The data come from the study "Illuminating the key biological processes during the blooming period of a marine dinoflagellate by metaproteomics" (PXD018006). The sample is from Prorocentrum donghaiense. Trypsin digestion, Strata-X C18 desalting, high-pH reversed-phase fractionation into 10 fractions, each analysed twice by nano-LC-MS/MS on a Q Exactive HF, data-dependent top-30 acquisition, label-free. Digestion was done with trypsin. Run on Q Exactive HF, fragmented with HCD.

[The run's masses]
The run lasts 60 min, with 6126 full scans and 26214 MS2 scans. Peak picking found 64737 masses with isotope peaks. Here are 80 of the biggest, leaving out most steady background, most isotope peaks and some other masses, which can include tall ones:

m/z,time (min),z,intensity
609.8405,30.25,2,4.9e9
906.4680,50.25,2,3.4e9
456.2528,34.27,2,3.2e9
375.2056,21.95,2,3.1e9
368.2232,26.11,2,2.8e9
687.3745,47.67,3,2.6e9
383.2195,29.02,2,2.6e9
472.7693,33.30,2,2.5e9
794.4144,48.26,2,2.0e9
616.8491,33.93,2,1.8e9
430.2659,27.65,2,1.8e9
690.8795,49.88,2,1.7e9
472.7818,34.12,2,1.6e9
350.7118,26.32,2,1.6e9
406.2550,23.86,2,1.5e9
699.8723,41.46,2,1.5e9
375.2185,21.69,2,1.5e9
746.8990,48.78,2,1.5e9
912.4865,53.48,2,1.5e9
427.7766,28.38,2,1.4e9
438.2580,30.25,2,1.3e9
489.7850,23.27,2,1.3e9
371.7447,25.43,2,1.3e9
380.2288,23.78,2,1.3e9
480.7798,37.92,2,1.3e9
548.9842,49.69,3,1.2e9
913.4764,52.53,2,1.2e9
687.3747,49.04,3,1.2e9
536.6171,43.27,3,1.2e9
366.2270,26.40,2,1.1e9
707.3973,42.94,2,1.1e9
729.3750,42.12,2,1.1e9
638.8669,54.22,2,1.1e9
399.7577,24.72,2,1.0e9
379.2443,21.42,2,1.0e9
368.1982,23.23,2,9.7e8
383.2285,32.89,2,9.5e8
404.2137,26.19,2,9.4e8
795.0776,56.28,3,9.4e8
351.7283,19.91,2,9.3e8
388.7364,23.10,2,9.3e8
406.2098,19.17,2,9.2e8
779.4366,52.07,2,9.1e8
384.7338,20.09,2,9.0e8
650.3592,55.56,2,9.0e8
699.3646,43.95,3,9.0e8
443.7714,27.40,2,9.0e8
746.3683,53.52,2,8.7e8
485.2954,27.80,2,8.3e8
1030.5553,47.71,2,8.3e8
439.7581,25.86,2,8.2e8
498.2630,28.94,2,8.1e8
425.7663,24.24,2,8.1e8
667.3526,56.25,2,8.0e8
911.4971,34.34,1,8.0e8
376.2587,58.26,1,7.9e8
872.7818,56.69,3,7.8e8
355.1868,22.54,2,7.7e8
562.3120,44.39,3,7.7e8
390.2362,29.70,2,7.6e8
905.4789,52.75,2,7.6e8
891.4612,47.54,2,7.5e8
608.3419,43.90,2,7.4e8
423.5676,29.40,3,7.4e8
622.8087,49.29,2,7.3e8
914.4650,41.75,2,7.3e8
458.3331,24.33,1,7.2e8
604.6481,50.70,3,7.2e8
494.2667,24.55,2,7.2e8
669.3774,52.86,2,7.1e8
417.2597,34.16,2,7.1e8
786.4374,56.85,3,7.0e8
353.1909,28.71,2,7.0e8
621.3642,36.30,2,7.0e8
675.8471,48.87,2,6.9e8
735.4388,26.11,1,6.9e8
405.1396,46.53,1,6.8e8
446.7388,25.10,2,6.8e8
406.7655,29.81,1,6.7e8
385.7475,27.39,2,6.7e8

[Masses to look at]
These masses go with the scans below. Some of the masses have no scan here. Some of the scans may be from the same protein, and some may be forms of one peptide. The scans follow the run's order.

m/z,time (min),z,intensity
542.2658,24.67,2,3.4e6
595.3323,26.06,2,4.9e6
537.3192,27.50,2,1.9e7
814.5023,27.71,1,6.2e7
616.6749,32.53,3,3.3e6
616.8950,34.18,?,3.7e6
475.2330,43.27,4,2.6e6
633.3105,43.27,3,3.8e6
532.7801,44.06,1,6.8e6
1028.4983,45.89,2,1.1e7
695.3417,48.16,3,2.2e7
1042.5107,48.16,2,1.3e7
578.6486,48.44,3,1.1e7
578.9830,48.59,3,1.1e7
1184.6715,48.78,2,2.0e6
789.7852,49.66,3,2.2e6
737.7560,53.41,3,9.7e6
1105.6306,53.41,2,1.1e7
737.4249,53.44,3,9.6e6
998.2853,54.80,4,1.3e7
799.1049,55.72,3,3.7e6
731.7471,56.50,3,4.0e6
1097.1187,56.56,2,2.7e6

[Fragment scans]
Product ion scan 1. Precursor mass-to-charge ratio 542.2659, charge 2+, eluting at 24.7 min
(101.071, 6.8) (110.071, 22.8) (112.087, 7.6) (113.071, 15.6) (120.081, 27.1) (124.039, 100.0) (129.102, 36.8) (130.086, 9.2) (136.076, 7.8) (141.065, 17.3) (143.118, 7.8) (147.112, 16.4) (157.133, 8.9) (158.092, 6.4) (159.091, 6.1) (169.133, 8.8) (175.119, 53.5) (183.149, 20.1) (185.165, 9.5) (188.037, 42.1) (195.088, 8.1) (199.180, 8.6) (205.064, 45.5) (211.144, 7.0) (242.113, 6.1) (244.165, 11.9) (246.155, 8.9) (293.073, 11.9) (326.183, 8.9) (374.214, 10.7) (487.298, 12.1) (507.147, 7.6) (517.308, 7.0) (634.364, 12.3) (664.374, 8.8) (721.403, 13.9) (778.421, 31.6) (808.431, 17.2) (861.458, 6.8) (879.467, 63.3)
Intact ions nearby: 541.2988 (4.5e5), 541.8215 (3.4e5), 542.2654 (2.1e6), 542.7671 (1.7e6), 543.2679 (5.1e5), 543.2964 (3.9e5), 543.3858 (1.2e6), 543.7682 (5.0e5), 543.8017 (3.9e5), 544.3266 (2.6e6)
Identified fragments:
101.071 immonium Q
120.081 immonium F
141.065 b2-CH4SO
205.064 b2
242.113 b3-CH4SO
246.155 y2
374.214 y3
487.298 y4
634.364 y5
721.403 y6
778.421 y7
861.458 y8-H2O
879.467 y8
Match: GM(+15.99)TGSFLQGR(+14.02) 65%

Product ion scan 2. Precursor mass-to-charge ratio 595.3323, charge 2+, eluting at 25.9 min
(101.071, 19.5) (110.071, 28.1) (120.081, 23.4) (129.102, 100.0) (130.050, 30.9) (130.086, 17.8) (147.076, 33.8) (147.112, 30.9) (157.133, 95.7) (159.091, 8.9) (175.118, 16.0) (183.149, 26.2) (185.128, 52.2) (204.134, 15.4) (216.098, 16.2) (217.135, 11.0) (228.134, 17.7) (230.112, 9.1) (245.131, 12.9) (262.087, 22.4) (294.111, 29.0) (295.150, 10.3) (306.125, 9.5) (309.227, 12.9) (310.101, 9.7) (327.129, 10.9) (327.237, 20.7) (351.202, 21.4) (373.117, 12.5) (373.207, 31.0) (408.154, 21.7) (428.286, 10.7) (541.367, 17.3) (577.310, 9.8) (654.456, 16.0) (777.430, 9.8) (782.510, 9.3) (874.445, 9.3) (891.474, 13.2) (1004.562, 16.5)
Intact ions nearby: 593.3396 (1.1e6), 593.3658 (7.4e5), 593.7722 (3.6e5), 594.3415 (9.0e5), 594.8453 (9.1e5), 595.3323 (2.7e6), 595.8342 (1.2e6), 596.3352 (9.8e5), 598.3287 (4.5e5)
Identified fragments:
101.071 immonium Q
130.050 y1-NH3
147.076 y1
230.112 y2-CH4SO
294.111 y2
309.227 b3-H2O
327.237 b3
408.154 y3
428.286 b4
541.367 b5
654.456 b6
782.510 b7
Match: KVVTLLQNM(+15.99)Q 99%

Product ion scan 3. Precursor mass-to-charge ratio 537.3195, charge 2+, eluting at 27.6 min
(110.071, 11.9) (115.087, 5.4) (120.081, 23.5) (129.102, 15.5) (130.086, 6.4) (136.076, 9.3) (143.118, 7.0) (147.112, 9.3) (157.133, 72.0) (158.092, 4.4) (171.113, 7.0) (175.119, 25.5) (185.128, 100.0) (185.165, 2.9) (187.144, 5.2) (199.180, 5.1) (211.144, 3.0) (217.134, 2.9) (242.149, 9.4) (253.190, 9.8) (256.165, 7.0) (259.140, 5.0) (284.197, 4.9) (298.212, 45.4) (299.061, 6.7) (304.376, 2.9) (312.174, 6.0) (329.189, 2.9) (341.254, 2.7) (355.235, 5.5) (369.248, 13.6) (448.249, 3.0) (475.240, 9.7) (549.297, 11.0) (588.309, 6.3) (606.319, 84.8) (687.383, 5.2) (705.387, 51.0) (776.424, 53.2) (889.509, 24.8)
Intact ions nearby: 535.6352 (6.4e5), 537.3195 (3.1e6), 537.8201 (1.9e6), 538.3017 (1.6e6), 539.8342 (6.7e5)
Identified fragments:
143.118 internal-AV-CO
157.133 a2
158.092 y1-NH3
171.113 internal-AV
175.119 y1
185.128 b2
259.140 y2-NH3
284.197 internal-LAV
298.212 b3
329.189 y3-H2O
341.254 a4
369.248 b4
448.249 y4
549.297 y5
588.309 y6-H2O
606.319 y6
687.383 y7-H2O
705.387 y7
776.424 y8
889.509 y9
Match: ALLAVGTTATR 99%

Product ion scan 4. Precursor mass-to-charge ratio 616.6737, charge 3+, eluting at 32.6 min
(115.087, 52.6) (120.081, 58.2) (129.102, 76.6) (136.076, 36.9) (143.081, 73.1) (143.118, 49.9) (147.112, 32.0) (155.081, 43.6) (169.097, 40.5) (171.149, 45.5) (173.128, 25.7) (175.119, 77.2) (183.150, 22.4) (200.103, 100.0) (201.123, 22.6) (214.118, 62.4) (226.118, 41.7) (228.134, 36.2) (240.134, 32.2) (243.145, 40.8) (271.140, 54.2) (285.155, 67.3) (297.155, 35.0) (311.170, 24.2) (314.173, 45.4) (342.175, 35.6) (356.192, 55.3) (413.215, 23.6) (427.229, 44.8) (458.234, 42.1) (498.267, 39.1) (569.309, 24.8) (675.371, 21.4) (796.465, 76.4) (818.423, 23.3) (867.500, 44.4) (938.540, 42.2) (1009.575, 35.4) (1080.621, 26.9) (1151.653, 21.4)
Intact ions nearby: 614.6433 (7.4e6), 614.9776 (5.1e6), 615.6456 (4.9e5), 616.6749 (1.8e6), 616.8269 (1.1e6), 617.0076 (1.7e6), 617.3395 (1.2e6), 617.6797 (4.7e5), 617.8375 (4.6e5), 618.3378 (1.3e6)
Identified fragments:
115.087 a2
143.081 b2
175.119 y1
200.103 internal-AAG
214.118 b3
240.134 internal-AAP
243.145 y5++
271.140 internal-AAAG
285.155 b4
297.155 internal-GAAP
311.170 internal-AAAP
356.192 b5
427.229 b6
Match: AAAAAAPPLGSAAAGRGAAPAR at M+2 70%

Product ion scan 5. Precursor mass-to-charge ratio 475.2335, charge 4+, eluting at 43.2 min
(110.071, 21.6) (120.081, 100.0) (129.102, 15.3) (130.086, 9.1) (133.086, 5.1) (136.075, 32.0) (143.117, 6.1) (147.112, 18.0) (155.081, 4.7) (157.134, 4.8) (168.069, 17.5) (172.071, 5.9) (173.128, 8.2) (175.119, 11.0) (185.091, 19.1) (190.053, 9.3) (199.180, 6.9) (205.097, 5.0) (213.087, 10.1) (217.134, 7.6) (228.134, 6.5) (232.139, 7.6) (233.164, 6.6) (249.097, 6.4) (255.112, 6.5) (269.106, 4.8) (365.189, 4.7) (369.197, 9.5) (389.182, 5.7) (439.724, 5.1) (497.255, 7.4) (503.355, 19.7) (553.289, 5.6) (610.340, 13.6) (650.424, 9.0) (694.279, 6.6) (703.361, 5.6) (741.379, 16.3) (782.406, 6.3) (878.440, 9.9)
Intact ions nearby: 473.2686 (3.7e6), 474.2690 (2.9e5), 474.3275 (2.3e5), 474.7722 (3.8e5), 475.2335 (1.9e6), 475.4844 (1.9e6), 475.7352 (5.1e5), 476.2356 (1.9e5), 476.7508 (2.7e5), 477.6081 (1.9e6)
Identified fragments:
110.071 immonium H
120.081 immonium F
136.075 immonium Y
172.071 internal-GN
175.119 y1
185.091 a2
205.097 internal-FG
213.087 b2
228.134 internal-VQ
232.139 y2
269.106 internal-HM
365.189 internal-VQH
369.197 y3
439.724 y7++
497.255 y4
553.289 y9++
610.340 y5
694.279 b6
741.379 y6
878.440 y7
Match: DPFGNYVVQHMLQHGR 99%

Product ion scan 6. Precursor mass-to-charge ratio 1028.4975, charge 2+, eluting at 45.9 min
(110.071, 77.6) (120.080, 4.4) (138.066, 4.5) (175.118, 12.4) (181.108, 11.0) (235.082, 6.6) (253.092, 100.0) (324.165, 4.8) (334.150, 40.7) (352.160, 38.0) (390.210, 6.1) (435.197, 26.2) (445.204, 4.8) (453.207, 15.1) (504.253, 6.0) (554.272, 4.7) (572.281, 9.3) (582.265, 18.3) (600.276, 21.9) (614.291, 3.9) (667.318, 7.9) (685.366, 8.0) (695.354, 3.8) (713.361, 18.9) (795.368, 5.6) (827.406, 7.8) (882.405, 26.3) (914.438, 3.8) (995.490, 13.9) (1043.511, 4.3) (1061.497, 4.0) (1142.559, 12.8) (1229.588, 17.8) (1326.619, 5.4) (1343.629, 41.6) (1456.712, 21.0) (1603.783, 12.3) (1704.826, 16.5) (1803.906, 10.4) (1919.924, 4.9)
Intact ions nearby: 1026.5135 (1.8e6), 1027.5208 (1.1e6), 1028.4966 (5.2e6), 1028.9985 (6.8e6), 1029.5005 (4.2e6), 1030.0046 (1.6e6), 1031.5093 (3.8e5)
Identified fragments:
110.071 immonium H
120.080 immonium F
175.118 y1
235.082 b2-H2O
253.092 b2
390.210 y4
435.197 b4-H2O
453.207 b4
572.281 b10-NH3++
582.265 b5-H2O
600.276 b5
685.366 a6
695.354 b6-H2O
713.361 b6
827.406 b7
914.438 b8
995.490 y9
1061.497 b9
1142.559 y10
1229.588 y11
1343.629 y12
1456.712 y13
1603.783 y14
1803.906 y16
Match: HDISFLNSFVSQYQSGAR 75%

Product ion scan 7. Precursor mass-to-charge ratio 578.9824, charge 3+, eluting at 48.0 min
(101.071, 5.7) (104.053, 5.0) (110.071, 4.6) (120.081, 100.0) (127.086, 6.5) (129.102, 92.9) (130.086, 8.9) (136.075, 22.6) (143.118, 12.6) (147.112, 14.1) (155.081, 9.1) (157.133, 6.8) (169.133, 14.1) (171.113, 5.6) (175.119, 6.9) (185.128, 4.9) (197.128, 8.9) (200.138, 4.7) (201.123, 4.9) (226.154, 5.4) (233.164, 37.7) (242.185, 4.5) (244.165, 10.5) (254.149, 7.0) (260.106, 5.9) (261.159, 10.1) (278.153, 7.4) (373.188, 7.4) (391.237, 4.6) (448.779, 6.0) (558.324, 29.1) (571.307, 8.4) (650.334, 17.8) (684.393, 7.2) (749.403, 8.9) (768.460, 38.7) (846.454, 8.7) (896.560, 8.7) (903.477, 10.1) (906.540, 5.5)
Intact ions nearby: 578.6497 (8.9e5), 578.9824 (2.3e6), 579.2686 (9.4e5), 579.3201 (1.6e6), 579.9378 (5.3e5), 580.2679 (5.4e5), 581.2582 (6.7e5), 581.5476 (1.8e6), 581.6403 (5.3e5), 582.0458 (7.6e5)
Identified fragments:
101.071 immonium Q
104.053 immonium M
120.081 immonium F
129.102 y1-H2O
130.086 y1-NH3
147.112 y1
157.133 a2
185.128 b2
254.149 internal-GPV
278.153 y2
373.188 internal-MQL
391.237 y3
571.307 b5
650.334 y5
684.393 b6
749.403 y6
846.454 y7
903.477 y8
Match: IAKEEIFGPVMQLMK at M+1 99%

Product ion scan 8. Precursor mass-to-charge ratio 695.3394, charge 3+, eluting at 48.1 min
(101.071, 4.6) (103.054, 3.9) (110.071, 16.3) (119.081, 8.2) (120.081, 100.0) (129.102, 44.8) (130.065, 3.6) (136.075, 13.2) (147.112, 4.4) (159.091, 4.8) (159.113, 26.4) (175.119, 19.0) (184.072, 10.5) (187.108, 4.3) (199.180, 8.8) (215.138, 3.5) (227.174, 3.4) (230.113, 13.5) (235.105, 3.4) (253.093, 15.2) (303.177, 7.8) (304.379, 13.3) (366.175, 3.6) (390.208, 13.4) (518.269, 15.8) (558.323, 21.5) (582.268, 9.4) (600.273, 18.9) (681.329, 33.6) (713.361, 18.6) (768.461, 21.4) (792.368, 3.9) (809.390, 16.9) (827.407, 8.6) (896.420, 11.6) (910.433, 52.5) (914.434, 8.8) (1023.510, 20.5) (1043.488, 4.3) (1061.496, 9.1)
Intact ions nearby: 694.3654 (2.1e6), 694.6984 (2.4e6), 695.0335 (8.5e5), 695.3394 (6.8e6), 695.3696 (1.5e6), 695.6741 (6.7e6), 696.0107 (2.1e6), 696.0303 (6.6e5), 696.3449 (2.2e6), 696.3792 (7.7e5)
Identified fragments:
101.071 immonium Q
110.071 immonium H
120.081 immonium F
136.075 immonium Y
175.119 y1
215.138 internal-IT
230.113 internal-TQ
235.105 internal-SF
253.093 b2
303.177 y3
366.175 b3
390.208 y4
518.269 y5
582.268 b5-H2O
600.273 b5
681.329 y6
713.361 b6
792.368 y7-NH3
809.390 y7
827.407 b7
896.420 b8-H2O
910.433 y8
914.434 b8
1023.510 y9
1043.488 b9-H2O
1061.496 b9
Match: HDISFLNSFITQYQSGAR 90%

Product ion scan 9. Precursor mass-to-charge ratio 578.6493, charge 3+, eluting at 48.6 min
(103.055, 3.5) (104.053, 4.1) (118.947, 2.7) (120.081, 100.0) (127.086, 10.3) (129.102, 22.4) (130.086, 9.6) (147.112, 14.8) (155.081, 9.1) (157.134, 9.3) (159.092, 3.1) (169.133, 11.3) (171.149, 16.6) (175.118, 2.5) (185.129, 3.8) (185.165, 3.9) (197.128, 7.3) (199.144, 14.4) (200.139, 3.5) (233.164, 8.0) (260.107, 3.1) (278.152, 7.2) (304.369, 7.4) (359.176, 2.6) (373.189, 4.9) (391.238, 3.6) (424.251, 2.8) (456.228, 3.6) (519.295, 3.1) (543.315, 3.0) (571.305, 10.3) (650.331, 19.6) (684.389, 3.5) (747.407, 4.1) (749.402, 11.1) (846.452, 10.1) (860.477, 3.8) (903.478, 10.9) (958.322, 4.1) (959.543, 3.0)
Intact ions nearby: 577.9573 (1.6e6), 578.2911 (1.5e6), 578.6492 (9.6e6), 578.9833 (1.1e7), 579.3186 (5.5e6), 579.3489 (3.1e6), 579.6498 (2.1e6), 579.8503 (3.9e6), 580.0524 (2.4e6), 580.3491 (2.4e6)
Identified fragments:
104.053 immonium M
120.081 immonium F
127.086 internal-GP-CO
129.102 y1-H2O
130.086 y1-NH3
147.112 y1
155.081 internal-GP
157.134 a2
169.133 internal-PV-CO
185.129 b2
197.128 internal-PV
200.139 internal-AK
260.107 internal-MQ
278.152 y2
373.189 internal-MQL
391.238 y3
424.251 b4-H2O
456.228 internal-PVMQ
519.295 y4
543.315 a5
571.305 b5
650.331 y5
684.389 b6
749.402 y6
846.452 y7
903.478 y8
Match: IAKEEIFGPVMQLMK 99%

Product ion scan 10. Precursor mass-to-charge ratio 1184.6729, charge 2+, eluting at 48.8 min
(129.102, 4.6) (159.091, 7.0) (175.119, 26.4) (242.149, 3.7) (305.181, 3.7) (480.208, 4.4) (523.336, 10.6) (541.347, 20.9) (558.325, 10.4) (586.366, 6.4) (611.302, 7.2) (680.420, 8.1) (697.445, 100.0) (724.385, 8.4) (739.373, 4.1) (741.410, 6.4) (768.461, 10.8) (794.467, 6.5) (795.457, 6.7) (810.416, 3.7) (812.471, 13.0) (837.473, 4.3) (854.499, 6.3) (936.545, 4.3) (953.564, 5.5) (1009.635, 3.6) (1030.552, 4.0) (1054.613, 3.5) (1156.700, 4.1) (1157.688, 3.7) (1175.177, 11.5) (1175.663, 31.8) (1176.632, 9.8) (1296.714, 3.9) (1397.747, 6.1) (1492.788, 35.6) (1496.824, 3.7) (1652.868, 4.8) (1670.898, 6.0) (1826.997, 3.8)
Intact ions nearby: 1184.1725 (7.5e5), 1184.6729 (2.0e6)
Identified fragments:
175.119 y1
242.149 b2
611.302 b6-NH3
680.420 y6-NH3
697.445 y6
724.385 b7-NH3
741.410 b7
812.471 y7
837.473 b8-NH3
854.499 b8
936.545 b9-NH3
953.564 b9
1054.613 b10
1175.663 p-NH3++
1296.714 y12-NH3
1397.747 y13-NH3
1496.824 y14-NH3
1670.898 b16
1826.997 b18
Match: QLESGLLLVTGPYAIN(+0.98)GVPLRR at M+1 90%

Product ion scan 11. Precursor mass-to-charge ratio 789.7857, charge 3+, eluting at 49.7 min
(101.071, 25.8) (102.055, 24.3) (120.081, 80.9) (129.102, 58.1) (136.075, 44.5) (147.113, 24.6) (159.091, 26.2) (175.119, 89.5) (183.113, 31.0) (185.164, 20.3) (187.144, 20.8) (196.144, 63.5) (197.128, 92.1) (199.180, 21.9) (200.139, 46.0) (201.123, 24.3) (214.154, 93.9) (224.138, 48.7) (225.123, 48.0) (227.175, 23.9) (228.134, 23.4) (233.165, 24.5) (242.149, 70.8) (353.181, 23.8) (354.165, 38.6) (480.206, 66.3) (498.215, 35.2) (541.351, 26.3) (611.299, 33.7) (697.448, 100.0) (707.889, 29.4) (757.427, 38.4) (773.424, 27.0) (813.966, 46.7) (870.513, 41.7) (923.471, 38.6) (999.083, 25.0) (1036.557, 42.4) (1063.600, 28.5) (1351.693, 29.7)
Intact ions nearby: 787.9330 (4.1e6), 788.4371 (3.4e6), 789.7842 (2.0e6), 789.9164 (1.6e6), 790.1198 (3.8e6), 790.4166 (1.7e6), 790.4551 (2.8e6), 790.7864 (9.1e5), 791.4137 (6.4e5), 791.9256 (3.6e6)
Identified fragments:
101.071 a1
102.055 immonium E
136.075 immonium Y
175.119 y1
183.113 internal-VT-H2O
197.128 internal-VP
199.180 internal-LL-CO
201.123 internal-VT
214.154 a2
224.138 b2-H2O
225.123 b2-NH3
227.175 internal-LL
242.149 b2
353.181 b3-H2O
354.165 b3-NH3
498.215 b5-NH3
541.351 y4
611.299 b6-NH3
697.448 y6
707.889 y13++
757.427 y14++
813.966 y15++
870.513 y16++
999.083 y19++
1063.600 y20++
Match: QLESGLLLVTGPYAIN(+0.98)GVPLRR 85%

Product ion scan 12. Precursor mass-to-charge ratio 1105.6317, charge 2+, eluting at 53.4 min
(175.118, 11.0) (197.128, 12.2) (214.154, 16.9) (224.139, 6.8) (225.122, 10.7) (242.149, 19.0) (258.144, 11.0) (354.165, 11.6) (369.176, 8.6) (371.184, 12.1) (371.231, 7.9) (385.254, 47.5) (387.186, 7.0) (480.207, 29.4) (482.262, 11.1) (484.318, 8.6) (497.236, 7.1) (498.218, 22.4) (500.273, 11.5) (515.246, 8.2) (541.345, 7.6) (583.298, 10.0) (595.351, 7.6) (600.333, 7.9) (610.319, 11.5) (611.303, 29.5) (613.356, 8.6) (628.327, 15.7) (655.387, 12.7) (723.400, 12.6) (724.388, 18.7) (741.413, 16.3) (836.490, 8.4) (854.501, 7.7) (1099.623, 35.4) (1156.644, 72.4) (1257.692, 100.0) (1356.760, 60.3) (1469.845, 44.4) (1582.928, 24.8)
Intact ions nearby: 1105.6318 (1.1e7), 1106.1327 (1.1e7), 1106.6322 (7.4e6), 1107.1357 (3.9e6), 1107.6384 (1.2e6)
Identified fragments:
175.118 y1
197.128 internal-VP
214.154 a2
224.139 b2-H2O
225.122 b2-NH3
242.149 b2
258.144 internal-SGL
354.165 b3-NH3
371.231 internal-SGLL
385.254 y3
387.186 internal-LESG
484.318 y4
497.236 b5-H2O
498.218 b5-NH3
515.246 b5
541.345 y5
600.333 a6
610.319 b6-H2O
611.303 b6-NH3
628.327 b6
655.387 y6
723.400 b7-H2O
724.388 b7-NH3
741.413 b7
836.490 b8-H2O
854.501 b8
1099.623 y10
1156.644 y11
1257.692 y12
1356.760 y13
1469.845 y14
1582.928 y15
Match: QLESGLLLVTGPYAINGVPLR 99%

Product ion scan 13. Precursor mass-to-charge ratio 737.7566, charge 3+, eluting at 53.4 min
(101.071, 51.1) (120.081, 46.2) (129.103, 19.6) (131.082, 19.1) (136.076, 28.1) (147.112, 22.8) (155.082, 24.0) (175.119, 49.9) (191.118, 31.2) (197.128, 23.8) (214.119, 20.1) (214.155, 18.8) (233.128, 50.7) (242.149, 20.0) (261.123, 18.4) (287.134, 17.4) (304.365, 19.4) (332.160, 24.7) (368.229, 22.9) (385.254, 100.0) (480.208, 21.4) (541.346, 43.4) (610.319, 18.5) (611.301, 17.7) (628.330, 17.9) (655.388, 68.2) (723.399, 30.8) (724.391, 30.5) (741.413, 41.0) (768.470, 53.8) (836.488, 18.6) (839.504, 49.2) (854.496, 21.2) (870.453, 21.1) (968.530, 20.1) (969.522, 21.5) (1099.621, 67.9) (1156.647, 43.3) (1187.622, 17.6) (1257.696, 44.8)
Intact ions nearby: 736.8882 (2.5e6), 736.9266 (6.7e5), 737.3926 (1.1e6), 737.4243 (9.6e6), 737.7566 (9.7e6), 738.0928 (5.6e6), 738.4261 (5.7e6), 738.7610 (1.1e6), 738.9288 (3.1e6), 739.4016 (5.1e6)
Identified fragments:
101.071 a1
136.076 immonium Y
155.082 internal-GP
175.119 y1
197.128 internal-VP
214.155 a2
233.128 internal-PY-CO
242.149 b2
261.123 internal-PY
332.160 internal-PYA
368.229 y3-NH3
385.254 y3
541.346 y5
610.319 b6-H2O
611.301 b6-NH3
628.330 b6
655.388 y6
723.399 b7-H2O
724.391 b7-NH3
741.413 b7
768.470 y7
836.488 b8-H2O
839.504 y8
854.496 b8
1099.621 y10
1156.647 y11
1257.696 y12
Match: QLESGLLLVTGPYAINGVPLR at M+1 99%

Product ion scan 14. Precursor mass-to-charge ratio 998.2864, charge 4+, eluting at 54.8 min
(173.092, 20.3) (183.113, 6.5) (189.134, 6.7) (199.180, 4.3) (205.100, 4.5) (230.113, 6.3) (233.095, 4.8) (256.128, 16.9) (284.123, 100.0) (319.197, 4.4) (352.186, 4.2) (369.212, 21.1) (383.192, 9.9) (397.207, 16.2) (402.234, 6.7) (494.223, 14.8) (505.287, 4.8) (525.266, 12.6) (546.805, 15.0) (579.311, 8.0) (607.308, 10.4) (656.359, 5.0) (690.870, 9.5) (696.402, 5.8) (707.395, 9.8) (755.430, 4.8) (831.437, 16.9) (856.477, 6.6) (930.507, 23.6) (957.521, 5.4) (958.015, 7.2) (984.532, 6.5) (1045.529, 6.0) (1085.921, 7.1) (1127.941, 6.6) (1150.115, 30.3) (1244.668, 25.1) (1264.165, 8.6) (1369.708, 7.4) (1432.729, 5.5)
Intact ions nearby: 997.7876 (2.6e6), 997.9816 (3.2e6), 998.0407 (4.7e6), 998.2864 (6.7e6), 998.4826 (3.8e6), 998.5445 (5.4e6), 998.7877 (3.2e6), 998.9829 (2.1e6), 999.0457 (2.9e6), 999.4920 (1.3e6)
Identified fragments: -
Match: none found

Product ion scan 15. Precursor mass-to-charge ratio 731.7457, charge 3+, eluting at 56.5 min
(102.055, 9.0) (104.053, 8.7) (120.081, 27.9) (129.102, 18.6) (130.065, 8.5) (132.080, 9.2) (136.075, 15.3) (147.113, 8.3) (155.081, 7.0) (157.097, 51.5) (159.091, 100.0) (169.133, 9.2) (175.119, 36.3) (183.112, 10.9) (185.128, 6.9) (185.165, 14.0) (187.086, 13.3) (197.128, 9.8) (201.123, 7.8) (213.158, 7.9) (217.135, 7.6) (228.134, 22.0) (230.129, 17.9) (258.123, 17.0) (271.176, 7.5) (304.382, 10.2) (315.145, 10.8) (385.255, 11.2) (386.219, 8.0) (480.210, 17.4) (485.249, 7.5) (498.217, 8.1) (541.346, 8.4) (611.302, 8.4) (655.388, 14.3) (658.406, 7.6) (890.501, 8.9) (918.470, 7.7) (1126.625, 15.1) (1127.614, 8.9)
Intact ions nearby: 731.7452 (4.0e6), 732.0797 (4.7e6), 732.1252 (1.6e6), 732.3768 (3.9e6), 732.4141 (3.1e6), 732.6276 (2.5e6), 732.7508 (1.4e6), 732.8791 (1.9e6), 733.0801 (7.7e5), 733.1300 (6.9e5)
Relative to scan 12, the neutral mass is about 17.03 Da lighter. Shared peaks include scan 12's y1, y3, y5 and y6. Moved by the same mass: that scan's b5 to 498.217, b6 to 611.302.
Identified fragments:
102.055 immonium E
136.075 immonium Y
175.119 y1
197.128 a2
271.176 y5++
385.255 y3
480.210 b5-H2O
498.217 b5
541.346 y5
611.302 b6
655.388 y6
Match: (-17.03)-QLESGLLLVTGPYAINGVPLR 90%

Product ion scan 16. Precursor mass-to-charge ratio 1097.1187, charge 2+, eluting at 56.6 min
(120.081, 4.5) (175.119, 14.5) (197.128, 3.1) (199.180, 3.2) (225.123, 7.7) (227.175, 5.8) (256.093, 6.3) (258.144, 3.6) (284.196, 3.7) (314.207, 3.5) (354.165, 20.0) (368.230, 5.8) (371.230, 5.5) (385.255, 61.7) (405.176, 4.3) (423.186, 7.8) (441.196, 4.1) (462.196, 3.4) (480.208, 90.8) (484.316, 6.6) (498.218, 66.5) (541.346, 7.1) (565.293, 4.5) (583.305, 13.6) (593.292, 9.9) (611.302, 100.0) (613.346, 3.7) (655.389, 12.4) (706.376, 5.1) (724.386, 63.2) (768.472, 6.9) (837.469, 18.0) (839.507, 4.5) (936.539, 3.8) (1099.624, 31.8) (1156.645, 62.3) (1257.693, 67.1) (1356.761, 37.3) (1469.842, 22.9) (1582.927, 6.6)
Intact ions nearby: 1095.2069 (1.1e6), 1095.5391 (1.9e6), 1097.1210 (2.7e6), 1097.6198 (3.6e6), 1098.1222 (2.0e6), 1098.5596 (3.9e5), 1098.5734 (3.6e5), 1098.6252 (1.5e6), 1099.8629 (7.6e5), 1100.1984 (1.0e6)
The same neutral mass as scan 15, at another charge and at about the same time. Shared peaks include scan 15's b5, b6, y1, y3, y5 and y6.
Identified fragments:
175.119 y1
197.128 a2
199.180 internal-LL-CO
225.123 b2
227.175 internal-LL
258.144 internal-SGL
284.196 internal-GLL
314.207 internal-LVT
354.165 b3
368.230 y3-NH3
371.230 internal-SGLL
385.255 y3
423.186 b4-H2O
441.196 b4
480.208 b5-H2O
498.218 b5
541.346 y5
583.305 a6
593.292 b6-H2O
611.302 b6
655.389 y6
706.376 b7-H2O
724.386 b7
768.472 y7
837.469 b8
839.507 y8
936.539 b9
1099.624 y10
1156.645 y11
1257.693 y12
1356.761 y13
1469.842 y14
1582.927 y15
Match: (-17.03)-QLESGLLLVTGPYAINGVPLR 99%

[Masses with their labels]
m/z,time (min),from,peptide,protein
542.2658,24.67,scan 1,GM(+15.99)TGSFLQGR(+14.02) (uncertain),"Uncharacterized protein (A0ABN9R288), if the peptide is right"
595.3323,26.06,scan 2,KVVTLLQNM(+15.99)Q,Uncharacterized protein (A0ABN9R288)
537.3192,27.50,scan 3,ALLAVGTTATR,S-adenosylmethionine:tRNA ribosyltransferase-isomerase (A0ABN9WFP5)
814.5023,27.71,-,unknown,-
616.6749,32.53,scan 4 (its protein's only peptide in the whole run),AAAAAAPPLGSAAAGRGAAPAR at M+2 (uncertain),"PABC domain-containing protein (A0ABN9U2D2), if the peptide is right (rests on one peptide)"
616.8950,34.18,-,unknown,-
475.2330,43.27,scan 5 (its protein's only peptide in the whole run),DPFGNYVVQHMLQHGR,PUM-HD domain-containing protein (A0ABN9S426) (rests on one peptide)
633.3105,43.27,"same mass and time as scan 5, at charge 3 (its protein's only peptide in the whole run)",DPFGNYVVQHMLQHGR,PUM-HD domain-containing protein (A0ABN9S426) (rests on one peptide)
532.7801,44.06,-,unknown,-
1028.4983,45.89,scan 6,HDISFLNSFVSQYQSGAR (uncertain),-
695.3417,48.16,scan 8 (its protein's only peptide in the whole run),HDISFLNSFITQYQSGAR,Uncharacterized protein (A0ABN9UP00) (rests on one peptide)
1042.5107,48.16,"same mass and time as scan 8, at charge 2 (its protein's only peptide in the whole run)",HDISFLNSFITQYQSGAR,Uncharacterized protein (A0ABN9UP00) (rests on one peptide)
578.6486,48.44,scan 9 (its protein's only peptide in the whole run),IAKEEIFGPVMQLMK,a variant or close relative of Aldehyde dehydrogenase domain-containing protein (A0ABN9TA59) (rests on one peptide)
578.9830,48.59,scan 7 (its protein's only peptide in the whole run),IAKEEIFGPVMQLMK at M+1,a variant or close relative of Aldehyde dehydrogenase domain-containing protein (A0ABN9TA59) (rests on one peptide)
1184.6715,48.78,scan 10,QLESGLLLVTGPYAIN(+0.98)GVPLRR at M+1,60S ribosomal protein L6 (A0ABN9X559)
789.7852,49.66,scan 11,QLESGLLLVTGPYAIN(+0.98)GVPLRR,60S ribosomal protein L6 (A0ABN9X559)
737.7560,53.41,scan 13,QLESGLLLVTGPYAINGVPLR at M+1,60S ribosomal protein L6 (A0ABN9X559)
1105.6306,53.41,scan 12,QLESGLLLVTGPYAINGVPLR,60S ribosomal protein L6 (A0ABN9X559)
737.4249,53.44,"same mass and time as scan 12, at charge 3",QLESGLLLVTGPYAINGVPLR,60S ribosomal protein L6 (A0ABN9X559)
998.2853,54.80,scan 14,unknown,-
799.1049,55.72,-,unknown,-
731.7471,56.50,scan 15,(-17.03)-QLESGLLLVTGPYAINGVPLR,60S ribosomal protein L6 (A0ABN9X559)
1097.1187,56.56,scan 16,(-17.03)-QLESGLLLVTGPYAINGVPLR,60S ribosomal protein L6 (A0ABN9X559)

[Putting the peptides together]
- Scans 10, 11, 12, 13, 15 and 16: 2 peptides of 60S ribosomal protein L6 (PCOR1329_LOCUS73465, A0ABN9X559, Prorocentrum cordatum). These scans cover residues 127-148 of its 242 residues.